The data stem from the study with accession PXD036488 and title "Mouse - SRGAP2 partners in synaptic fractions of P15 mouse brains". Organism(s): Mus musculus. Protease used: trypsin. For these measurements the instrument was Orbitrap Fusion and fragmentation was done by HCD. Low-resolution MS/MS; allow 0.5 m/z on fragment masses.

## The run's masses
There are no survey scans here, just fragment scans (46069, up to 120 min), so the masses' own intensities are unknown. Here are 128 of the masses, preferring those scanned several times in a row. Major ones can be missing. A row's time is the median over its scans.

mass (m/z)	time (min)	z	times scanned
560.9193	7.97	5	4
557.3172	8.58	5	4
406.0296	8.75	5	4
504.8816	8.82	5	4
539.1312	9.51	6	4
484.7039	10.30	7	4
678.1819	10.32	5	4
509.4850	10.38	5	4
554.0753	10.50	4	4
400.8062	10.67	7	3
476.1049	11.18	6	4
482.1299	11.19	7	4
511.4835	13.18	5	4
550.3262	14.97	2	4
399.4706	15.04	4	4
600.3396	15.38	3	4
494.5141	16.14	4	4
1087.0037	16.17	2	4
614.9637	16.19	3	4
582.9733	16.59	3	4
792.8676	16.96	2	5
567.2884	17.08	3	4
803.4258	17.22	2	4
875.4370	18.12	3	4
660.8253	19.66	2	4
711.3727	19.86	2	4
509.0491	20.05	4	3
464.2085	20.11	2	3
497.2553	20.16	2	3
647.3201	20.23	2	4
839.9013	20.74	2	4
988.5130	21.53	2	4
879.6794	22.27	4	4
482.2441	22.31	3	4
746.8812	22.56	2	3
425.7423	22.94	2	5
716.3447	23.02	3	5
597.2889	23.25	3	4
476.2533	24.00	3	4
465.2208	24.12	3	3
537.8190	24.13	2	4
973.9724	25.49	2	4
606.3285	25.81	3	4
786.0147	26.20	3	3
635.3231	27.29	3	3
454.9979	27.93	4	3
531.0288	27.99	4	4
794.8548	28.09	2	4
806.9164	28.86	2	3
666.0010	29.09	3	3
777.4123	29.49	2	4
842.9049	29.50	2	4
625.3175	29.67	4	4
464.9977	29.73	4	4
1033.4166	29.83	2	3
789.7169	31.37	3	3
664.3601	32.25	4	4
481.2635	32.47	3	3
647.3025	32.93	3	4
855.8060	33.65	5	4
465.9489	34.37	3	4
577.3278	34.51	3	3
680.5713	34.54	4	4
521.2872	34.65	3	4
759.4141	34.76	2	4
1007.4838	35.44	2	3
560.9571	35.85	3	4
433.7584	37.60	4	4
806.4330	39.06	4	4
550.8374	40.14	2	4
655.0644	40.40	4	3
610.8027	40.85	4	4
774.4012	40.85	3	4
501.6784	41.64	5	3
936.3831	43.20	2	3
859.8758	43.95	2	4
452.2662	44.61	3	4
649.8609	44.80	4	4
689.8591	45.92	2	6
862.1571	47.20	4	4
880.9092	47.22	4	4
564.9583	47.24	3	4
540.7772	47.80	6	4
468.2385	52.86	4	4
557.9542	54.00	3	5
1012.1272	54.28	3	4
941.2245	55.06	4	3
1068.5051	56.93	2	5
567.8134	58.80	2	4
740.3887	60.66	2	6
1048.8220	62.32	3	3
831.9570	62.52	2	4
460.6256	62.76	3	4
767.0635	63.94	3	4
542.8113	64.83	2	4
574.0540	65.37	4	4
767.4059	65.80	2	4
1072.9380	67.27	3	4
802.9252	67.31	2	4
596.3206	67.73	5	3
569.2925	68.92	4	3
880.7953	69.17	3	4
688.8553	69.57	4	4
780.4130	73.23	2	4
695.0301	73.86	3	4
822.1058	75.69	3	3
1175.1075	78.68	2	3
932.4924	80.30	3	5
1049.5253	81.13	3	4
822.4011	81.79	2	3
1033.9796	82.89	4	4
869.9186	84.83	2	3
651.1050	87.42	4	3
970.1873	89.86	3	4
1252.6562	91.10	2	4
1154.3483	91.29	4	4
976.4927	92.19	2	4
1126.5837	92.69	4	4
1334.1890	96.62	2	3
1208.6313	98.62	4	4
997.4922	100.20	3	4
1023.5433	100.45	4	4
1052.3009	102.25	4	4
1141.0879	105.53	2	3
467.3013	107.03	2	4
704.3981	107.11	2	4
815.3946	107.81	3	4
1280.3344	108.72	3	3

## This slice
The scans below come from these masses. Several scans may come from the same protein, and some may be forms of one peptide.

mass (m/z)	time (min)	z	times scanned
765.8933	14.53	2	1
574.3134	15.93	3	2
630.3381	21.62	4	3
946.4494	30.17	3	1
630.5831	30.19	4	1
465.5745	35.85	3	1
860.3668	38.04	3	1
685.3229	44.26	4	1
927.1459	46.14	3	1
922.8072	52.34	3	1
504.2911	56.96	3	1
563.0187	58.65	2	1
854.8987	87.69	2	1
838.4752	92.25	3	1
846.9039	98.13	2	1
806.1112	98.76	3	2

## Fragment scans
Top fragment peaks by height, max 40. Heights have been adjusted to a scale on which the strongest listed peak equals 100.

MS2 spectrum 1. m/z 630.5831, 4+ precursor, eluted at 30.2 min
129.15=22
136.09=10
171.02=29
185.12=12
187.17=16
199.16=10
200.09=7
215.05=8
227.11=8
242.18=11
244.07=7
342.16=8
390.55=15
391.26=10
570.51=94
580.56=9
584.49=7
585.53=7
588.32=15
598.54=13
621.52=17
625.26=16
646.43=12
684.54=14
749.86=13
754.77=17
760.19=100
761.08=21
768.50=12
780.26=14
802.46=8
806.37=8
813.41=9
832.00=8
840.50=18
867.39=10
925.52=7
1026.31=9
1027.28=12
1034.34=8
Peak annotations: y7++ (342.16); y8 +P (780.26); y12++ (625.26); y17+++ (598.54); y18++ +G (925.52); y19+++ +S (646.43); y22+++ +PEN(deam) (760.19); b2 +LG (171.02); b3 +A (242.18); b16++ (806.37); y1-H2O (129.15); y2-NH3 (187.17); y16++ or b9 (840.50)
Leading candidate: LGAPEN(deam)SGISTLERGQKPPPTPSGK
How sure: fair
Lower-ranked matches: LGAPENSGISTLERGQKPPPTPSGK as its M+1 isotope (speculative); LGAPENSGISTLERGQ(deam)KPPPTPSGK (speculative)
Protein: FERM, ARHGEF and pleckstrin domain-containing protein 1 (Farp1, F8VPU2)

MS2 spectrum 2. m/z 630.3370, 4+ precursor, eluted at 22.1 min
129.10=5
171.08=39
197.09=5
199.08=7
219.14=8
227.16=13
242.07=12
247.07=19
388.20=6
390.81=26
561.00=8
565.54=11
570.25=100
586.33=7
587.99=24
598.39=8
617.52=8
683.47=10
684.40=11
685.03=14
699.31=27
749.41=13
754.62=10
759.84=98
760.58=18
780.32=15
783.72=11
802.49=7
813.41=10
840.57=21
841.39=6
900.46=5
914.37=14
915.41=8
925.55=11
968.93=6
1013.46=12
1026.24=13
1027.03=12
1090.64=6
Peak annotations: y4 (388.20); y6 +PT (586.33); y7 +P (683.47); y8 +P (780.32); y8++ (390.81); y16++ (840.57); y17+++ +I (598.39); y18++ +G (925.55); y18+++ (617.52); y19++ +S (968.93); y20++ +N (1026.24); y20+++ (684.40); y21++ +E (1090.64); y22+++ +P (759.84); y23+++ +A (783.72); y24+++ +G (802.49); b2 +LG (171.08); b3 +A (242.07); y1-H2O (129.10)
Leading candidate: LGAPENSGISTLERGQKPPPTPSGK
How sure: firm
Protein: FERM, ARHGEF and pleckstrin domain-containing protein 1 (Farp1, F8VPU2)

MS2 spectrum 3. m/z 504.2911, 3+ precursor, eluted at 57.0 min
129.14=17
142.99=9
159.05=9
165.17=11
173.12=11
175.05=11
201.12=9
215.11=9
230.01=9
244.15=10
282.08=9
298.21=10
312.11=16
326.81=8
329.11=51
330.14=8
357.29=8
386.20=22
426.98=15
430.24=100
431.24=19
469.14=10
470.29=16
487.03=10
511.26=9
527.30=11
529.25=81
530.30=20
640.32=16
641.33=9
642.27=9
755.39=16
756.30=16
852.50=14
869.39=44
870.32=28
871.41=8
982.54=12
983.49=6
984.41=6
Peak annotations: y1 +R (175.05); y3 +PG (329.11); y3++ (165.17); y4 +T (430.24); y5 +V (529.25); y6 +L (642.27); y7 +N (756.30); b2 +KD (244.15); b3 +L (357.29); b4 +I (470.29); b5 +G (527.30); b7 +ID (755.39); b8 +N (869.39); b9 +L (982.54); y2-NH3 (215.11); y3-NH3 (312.11); y5-H2O (511.26); b6 or b12++ (640.32); y4 13C (431.24); y5 13C (530.30); b8 13C (870.32); b9 13C (983.49)
Leading candidate: KDLIGIDNLVTPGR
How sure: firm
Protein: FERM, ARHGEF and pleckstrin domain-containing protein 1 (Farp1, F8VPU2)

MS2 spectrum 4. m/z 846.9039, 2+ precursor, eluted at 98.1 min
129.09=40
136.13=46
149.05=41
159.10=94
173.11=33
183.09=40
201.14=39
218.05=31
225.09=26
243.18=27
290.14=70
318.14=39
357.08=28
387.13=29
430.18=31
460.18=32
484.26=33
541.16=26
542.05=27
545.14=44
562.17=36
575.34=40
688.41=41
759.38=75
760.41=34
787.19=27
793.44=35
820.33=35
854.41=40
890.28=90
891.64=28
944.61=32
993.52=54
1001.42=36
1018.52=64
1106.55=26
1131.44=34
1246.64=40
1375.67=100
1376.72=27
Peak annotations: y4 (460.18); y5 +D (575.34); y6 +I (688.41); y7 +A (759.38); y8 +M (890.28); y9 +Q (1018.52); y10 +I (1131.44); y11 +D (1246.64); y12 +E (1375.67); b2 +WM (318.14); b4 +ED (562.17); y1-H2O (129.09); a2 (290.14); y7 13C (760.41); y12 13C (1376.72)
Leading candidate: WMEDIQMAIDLAEK
How sure: firm
Protein: FERM, ARHGEF and pleckstrin domain-containing protein 1 (Farp1, F8VPU2)

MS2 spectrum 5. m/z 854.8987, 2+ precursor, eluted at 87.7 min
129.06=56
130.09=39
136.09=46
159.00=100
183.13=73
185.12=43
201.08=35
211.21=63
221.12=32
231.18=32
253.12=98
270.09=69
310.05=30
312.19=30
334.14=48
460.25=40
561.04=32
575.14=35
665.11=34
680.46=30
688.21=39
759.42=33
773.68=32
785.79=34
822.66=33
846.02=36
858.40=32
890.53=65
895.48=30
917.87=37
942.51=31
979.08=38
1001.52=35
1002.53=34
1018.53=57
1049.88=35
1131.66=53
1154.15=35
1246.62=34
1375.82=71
Relative to scan 4, the neutral mass is about 15.99 Da heavier. The peaks in common include that scan's y4, y7, y8, y9, y10, y11 and y12. Shifted by that mass: that scan's b2 to 334.14.
Peak annotations: y4 (460.25); y7 +AID (759.42); y8 +M (890.53); y9 +Q (1018.53); y10 +I (1131.66); y11 +D (1246.62); y12 +E (1375.82); b2 +WM(ox) (334.14); y1-H2O (129.06); y12++ or y6 (688.21); p-H2O++ (846.02)
Leading candidate: WM(ox)EDIQMAIDLAEK
How sure: firm
Protein: FERM, ARHGEF and pleckstrin domain-containing protein 1 (Farp1, F8VPU2)

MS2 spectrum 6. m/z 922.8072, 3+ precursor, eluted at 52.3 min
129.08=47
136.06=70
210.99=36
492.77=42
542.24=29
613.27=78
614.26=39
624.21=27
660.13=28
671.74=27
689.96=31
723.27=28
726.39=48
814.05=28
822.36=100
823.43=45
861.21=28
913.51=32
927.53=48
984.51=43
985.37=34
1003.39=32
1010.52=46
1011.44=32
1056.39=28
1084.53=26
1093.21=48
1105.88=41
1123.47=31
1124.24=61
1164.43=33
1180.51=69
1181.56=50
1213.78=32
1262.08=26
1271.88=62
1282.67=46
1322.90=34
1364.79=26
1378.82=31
Peak annotations: y7 (822.36); y9 +ST (1010.52); y10 +I (1123.47); y11 +G (1180.51); y21++ (1124.24); y24++ +GPY (1282.67); b9 (1003.39); y13-H2O++ or y13-NH3++ (660.13); imm. Y (136.06); y7 13C (823.43); y9 13C (1011.44); y11 13C (1181.56)
Leading candidate: TTGPYPETRQVISGVGISTPQYSTAR
How sure: good
Protein: Protein piccolo (Pclo, Q9QYX7)

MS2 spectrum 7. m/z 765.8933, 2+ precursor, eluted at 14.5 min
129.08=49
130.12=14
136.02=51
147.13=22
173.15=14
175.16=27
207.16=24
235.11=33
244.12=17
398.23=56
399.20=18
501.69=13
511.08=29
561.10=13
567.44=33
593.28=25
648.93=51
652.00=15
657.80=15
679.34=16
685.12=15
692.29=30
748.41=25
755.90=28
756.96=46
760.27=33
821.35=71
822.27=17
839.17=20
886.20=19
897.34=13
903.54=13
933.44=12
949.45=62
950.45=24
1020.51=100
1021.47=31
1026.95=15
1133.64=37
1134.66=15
Peak annotations: y1 +R (175.16); y5 (593.28); y6 +V (692.29); y7 +E (821.35); y8 +K (949.45); y9 +A (1020.51); y10 +I (1133.64); y10++ (567.44); y11++ +Y (648.93); b2 +AY (235.11); b3 +Y (398.23); a2 (207.16); y9++ or b4 (511.08); p-H2O++ (756.96); imm. Y (136.02); b3 13C (399.20); y7 13C (822.27); y8 13C (950.45); y9 13C (1021.47); y10 13C (1134.66)
Leading candidate: AYYIAKEVSTTER
How sure: firm
Protein: FERM, ARHGEF and pleckstrin domain-containing protein 1 (Farp1, F8VPU2)

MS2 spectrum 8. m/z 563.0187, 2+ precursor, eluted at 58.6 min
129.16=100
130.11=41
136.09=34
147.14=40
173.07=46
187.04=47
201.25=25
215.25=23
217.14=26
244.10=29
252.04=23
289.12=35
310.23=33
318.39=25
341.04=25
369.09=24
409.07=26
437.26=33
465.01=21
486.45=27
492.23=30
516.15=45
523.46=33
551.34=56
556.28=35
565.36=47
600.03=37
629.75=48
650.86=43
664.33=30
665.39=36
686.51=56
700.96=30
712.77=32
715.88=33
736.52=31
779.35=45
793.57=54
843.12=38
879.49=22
Peak annotations: no assignments
Leading candidate: unassigned

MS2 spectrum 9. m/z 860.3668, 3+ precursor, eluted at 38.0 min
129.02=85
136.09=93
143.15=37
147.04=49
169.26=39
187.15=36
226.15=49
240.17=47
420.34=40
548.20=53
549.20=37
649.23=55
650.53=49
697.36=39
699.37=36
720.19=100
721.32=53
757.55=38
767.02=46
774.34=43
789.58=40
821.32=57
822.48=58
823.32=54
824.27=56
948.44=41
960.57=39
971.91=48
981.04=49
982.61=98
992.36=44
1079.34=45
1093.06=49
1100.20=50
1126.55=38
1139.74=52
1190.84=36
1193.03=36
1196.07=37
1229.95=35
Peak annotations: no assignments
Leading candidate: unassigned

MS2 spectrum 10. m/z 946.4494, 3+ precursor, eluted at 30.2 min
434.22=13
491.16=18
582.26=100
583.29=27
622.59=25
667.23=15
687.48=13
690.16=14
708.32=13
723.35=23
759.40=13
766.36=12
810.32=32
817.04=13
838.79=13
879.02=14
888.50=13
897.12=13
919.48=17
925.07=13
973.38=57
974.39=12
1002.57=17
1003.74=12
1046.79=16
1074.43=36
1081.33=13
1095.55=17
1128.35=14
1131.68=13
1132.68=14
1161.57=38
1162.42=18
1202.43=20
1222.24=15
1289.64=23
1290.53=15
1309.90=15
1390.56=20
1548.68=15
Peak annotations: y4 (434.22); y5 +G (491.16); y7 +TM (723.35); y8 +S (810.32); y9 +Y (973.38); y10 +T (1074.43); y11 +S (1161.57); y22++ (1128.35); b5 (582.26); b9 (1002.57); b16++ (838.79); b7-NH3 (759.40); b23++ or b11 (1202.43); b12 or y12 (1289.64); y13 or b13 (1390.56); y15 or b15 (1548.68); b5 13C (583.29); y9 13C (974.39); b9 13C (1003.74); y11 13C (1162.42)
Leading candidate: RTLPNPPPEEASTGTQSTYSTMGTASR
How sure: firm
Protein: Protein piccolo (Pclo, Q9QYX7)

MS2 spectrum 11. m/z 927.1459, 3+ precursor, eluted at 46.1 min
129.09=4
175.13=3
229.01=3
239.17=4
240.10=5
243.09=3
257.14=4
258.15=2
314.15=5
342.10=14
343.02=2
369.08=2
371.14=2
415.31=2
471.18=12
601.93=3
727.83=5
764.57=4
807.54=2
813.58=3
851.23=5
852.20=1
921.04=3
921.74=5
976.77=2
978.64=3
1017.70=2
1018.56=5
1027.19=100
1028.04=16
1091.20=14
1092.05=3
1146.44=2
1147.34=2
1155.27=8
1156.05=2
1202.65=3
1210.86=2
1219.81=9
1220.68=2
Peak annotations: y1 +R (175.13); y11 (1202.65); y19++ (978.64); y20++ +P (1027.19); y21++ +K (1091.20); y21+++ (727.83); y22++ +Q (1155.27); y23++ +E (1219.81); y23+++ (813.58); y24+++ +I (851.23); b2 +(ac)-GE (229.01); b3 +I (342.10); b4 +E (471.18); a3 (314.15)
Leading candidate: (ac)-GEIEQKPTPASRLGAPENSGISTLER
How sure: good
Protein: FERM, ARHGEF and pleckstrin domain-containing protein 1 (Farp1, F8VPU2)

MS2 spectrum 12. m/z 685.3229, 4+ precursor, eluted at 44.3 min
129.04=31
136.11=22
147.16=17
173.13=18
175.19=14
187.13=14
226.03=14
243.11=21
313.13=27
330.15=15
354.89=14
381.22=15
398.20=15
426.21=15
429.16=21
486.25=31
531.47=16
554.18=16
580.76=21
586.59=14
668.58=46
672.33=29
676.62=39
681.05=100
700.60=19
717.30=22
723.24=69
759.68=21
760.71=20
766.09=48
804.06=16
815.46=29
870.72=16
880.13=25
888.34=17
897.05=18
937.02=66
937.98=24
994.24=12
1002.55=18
Peak annotations: y1 +R (175.19); y4 +TLP (486.25); y6 +AD (672.33); y8 +SE (888.34); y14++ (815.46); y16++ +DQ (937.02); y17++ +M (1002.55); y17+++ (668.58); y18+++ +Y (723.24); y19+++ +E (766.09); y20+++ +L (804.06); b2 +QN (243.11); b3 +S (330.15); b2-NH3 (226.03); b3-NH3 (313.13); b4-NH3 (426.21); b5-H2O (554.18); b6-H2O or y18-H2O+++ (717.30); p-H2O++++ (681.05); imm. Y (136.11)
Leading candidate: QNSLEYMDQNDDRLKSEADTLPR
How sure: firm
Protein: Hepatic and glial cell adhesion molecule (Hepacam, Q640R3)

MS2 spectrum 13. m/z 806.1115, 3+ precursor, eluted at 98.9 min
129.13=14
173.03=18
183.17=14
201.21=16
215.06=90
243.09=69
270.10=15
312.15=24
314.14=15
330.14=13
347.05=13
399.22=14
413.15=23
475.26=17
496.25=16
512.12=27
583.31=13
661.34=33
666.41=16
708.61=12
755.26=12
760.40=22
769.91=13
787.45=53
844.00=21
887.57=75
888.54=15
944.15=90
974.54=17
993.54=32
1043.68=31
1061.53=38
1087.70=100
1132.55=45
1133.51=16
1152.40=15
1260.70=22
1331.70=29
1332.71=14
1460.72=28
Peak annotations: y3 +AEK (347.05); y4 +K (475.26); y6 +GE (661.34); y7 +V (760.40); y9 +TL (974.54); y10 +S (1061.53); y11 +A (1132.55); y12 +Q (1260.70); y13 +A (1331.70); y13++ (666.41); y14 +E (1460.72); y15++ +L (787.45); y16++ +I (844.00); y17++ +S (887.57); y18++ +L (944.15); y19++ +V (993.54); y21++ +ST (1087.70); y22++ +E (1152.40); b2 +LE (243.09); b3 +S (330.14); y1-H2O (129.13); b3-H2O (312.15); b4-H2O (413.15); a2 (215.06); y11 13C (1133.51); y13 13C (1332.71)
Leading candidate: LESTVLSILEAQASTLVGEKAEK
How sure: firm
Protein: Protein piccolo (Pclo, Q9QYX7)

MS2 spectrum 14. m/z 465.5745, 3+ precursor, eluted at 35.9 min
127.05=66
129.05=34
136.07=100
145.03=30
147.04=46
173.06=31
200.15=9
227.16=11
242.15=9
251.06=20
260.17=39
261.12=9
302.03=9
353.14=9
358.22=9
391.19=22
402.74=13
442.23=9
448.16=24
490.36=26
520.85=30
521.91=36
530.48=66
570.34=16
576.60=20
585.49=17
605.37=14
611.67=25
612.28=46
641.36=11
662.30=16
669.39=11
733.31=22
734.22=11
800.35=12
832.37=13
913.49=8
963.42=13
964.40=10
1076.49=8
Peak annotations: y1 +K (147.04); y2 +L (260.17); y3 +M (391.19); y4 +V (490.36); y5 +D (605.37); y6 +G (662.30); y9++ +QRI (530.48); y10++ +Y (612.28); y11++ +D (669.39); b2 +GD (173.06); b6 (733.31); y1-H2O (129.05); y2-H2O (242.15); y8-H2O (913.49); b6-H2O++ (358.22); a2 (145.03); imm. Y (136.07); b6 13C (734.22)
Leading candidate: GDYQRIGDVMLK
How sure: firm
Protein: FERM, ARHGEF and pleckstrin domain-containing protein 1 (Farp1, F8VPU2)

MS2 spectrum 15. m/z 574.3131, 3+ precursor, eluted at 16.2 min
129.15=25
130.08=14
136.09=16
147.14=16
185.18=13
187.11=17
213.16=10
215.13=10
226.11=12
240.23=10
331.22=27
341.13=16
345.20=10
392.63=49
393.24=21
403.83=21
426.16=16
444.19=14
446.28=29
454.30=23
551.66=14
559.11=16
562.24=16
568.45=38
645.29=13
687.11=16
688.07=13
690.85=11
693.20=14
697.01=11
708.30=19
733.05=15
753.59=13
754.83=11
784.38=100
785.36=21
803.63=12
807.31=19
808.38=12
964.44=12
Peak annotations: y1 +K (147.14); y3 +PS (331.22); y4 +I (444.19); y5 +D (559.11); y7 +PQ (784.38); y7++ (392.63); y14++ (733.05); y4-H2O (426.16); b7-NH3 (708.30); b8-H2O++ (403.83); y1-H2O or b2++ (129.15); y6 or b13-H2O++ (687.11); p-H2O+++ (568.45); y7 13C (785.36)
Leading candidate: QQGPGKEVIPQDIPSK
How sure: good
Protein: Protein piccolo (Pclo, Q9QYX7)

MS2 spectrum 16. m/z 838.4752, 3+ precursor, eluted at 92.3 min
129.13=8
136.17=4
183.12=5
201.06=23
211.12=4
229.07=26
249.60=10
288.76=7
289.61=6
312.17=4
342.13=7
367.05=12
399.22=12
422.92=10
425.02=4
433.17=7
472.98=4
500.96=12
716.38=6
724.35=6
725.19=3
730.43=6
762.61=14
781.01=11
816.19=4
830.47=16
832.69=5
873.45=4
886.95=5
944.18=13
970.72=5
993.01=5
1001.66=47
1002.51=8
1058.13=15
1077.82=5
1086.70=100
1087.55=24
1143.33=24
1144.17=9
Peak annotations: y8 (873.45); y13++ (730.43); y14++ +T (781.01); y15++ +V (830.47); y16++ +L (886.95); y17++ +N (944.18); y18++ +D (1001.66); y19++ +I (1058.13); y20++ +G (1086.70); y21++ +I (1143.33); y21+++ (762.61); b2 +DL (229.07); b3 +I (342.13); b4 +G (399.22); y1-H2O (129.13); b2-H2O (211.12); b7-NH3 (724.35); a2 (201.06); p-H2O+++ (832.69); b7-NH3 13C (725.19)
Leading candidate: DLIGIDNLVTPGREFIRLGSLSK
How sure: good
Protein: FERM, ARHGEF and pleckstrin domain-containing protein 1 (Farp1, F8VPU2)

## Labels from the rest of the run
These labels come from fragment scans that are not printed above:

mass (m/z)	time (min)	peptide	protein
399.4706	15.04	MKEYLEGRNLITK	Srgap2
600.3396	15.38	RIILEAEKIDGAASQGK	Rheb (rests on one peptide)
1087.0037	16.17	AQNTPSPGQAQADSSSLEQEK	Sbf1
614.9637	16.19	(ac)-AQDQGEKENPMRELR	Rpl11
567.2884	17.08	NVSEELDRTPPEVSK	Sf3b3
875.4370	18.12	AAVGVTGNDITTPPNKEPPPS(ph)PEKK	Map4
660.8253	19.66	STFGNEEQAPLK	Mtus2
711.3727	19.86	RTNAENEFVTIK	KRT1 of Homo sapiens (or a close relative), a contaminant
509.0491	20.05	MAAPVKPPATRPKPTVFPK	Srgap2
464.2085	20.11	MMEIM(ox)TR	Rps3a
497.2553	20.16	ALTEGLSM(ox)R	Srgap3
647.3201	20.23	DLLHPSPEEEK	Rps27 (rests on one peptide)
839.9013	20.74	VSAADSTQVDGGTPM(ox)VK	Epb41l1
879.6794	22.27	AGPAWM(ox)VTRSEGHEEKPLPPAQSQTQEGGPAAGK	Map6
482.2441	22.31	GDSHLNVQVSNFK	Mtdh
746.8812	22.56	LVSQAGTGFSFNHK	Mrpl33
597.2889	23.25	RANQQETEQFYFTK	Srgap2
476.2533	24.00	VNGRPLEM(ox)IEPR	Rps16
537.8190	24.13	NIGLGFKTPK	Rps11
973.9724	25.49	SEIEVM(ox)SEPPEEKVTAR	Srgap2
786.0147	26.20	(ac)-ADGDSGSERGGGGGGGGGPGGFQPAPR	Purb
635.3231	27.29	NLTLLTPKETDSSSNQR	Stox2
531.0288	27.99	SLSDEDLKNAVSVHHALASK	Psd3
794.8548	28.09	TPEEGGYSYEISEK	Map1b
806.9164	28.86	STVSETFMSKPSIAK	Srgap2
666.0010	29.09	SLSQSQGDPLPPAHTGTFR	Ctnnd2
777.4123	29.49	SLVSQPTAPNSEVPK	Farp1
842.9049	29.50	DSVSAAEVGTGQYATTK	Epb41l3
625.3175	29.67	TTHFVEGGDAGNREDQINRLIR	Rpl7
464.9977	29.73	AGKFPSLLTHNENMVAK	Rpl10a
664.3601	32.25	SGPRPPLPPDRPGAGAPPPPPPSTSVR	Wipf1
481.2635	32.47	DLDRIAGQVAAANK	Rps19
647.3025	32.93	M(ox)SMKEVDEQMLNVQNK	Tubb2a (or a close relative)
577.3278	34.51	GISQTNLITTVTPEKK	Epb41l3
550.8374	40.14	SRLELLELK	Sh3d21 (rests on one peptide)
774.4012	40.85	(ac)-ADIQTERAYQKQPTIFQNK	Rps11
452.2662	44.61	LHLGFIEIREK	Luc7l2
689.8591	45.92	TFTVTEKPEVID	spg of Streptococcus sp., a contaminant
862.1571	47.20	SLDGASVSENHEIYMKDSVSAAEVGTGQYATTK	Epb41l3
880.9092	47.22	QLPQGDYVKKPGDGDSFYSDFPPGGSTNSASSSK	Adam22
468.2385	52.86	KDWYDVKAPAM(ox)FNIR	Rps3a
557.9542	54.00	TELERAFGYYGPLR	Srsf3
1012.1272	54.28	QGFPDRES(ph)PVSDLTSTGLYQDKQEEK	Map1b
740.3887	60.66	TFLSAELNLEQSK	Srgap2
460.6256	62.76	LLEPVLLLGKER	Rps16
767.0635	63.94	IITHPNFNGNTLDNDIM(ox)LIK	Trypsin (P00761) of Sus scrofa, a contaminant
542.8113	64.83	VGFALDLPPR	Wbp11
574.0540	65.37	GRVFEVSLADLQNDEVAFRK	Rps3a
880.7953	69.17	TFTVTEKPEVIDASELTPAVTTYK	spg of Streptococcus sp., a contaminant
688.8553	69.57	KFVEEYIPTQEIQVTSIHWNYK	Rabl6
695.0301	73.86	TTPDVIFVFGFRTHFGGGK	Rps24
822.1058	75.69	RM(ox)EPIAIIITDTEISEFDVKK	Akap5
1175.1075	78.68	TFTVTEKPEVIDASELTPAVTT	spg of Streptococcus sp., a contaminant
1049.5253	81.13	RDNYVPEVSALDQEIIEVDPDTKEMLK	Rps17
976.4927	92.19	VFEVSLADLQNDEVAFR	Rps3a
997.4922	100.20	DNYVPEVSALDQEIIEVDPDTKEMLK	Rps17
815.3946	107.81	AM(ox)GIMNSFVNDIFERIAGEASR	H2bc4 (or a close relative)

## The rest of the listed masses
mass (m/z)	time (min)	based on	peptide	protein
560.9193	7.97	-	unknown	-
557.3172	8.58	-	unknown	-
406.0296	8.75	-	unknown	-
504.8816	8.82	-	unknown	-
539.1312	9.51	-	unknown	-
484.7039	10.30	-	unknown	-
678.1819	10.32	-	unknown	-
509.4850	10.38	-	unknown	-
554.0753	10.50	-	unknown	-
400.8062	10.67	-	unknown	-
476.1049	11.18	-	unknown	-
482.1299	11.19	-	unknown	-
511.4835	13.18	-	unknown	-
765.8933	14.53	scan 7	AYYIAKEVSTTER	Farp1
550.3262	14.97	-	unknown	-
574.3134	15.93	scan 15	QQGPGKEVIPQDIPSK	Pclo
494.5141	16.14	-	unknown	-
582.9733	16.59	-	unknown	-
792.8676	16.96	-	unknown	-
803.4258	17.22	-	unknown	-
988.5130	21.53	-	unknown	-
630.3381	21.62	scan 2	LGAPENSGISTLERGQKPPPTPSGK	Farp1
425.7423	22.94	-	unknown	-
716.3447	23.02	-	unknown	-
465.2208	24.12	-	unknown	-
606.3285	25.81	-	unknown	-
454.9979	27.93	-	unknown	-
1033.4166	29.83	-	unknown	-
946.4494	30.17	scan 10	RTLPNPPPEEASTGTQSTYSTMGTASR	Pclo
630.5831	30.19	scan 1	LGAPEN(deam)SGISTLERGQKPPPTPSGK (modification uncertain)	Farp1
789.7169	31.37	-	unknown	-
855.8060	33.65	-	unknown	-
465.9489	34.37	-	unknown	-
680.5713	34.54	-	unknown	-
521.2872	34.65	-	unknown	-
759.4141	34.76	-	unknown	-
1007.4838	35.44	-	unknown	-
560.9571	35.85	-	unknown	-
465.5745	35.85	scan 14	GDYQRIGDVMLK	Farp1
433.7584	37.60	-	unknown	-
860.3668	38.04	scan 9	unknown	-
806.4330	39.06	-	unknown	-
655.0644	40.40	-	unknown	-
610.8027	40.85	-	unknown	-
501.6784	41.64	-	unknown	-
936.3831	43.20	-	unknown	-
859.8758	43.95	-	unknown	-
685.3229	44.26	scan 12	QNSLEYMDQNDDRLKSEADTLPR	Hepacam
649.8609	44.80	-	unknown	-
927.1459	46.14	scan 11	(ac)-GEIEQKPTPASRLGAPENSGISTLER	Farp1
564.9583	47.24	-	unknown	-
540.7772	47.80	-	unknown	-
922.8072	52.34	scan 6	TTGPYPETRQVISGVGISTPQYSTAR	Pclo
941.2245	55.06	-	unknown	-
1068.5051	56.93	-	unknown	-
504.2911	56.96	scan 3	KDLIGIDNLVTPGR	Farp1
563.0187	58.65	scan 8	unknown	-
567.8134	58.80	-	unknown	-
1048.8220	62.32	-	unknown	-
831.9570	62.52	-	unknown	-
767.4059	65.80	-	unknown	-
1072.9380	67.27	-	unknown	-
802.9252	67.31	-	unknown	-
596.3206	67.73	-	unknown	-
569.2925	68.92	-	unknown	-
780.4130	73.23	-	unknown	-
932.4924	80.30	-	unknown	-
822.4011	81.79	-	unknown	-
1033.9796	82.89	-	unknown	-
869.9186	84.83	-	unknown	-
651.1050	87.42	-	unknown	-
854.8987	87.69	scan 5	WM(ox)EDIQMAIDLAEK	Farp1
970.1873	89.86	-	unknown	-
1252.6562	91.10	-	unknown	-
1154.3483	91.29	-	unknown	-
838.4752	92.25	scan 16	DLIGIDNLVTPGREFIRLGSLSK	Farp1
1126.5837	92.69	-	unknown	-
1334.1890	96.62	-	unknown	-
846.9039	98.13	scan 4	WMEDIQMAIDLAEK	Farp1
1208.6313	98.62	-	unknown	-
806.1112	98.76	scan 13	LESTVLSILEAQASTLVGEKAEK	Pclo
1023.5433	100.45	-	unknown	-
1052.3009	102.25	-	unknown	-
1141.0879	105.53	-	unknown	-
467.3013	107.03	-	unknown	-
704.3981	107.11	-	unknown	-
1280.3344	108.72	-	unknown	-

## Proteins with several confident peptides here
- Scans 1, 2, 3, 4, 5, 7, 11, 14 and 16: 7 peptides of FERM, ARHGEF and pleckstrin domain-containing protein 1 (Farp1, F8VPU2). These scans cover residues 2-38, 543-555, 621-632, 748-771 and 850-863 of its 1048 residues.
- Scans 6, 10, 13 and 15: 4 peptides of Protein piccolo (Pclo, Q9QYX7). These scans cover residues 219-234, 1348-1370, 2971-2996 and 3650-3676 of its 5068 residues.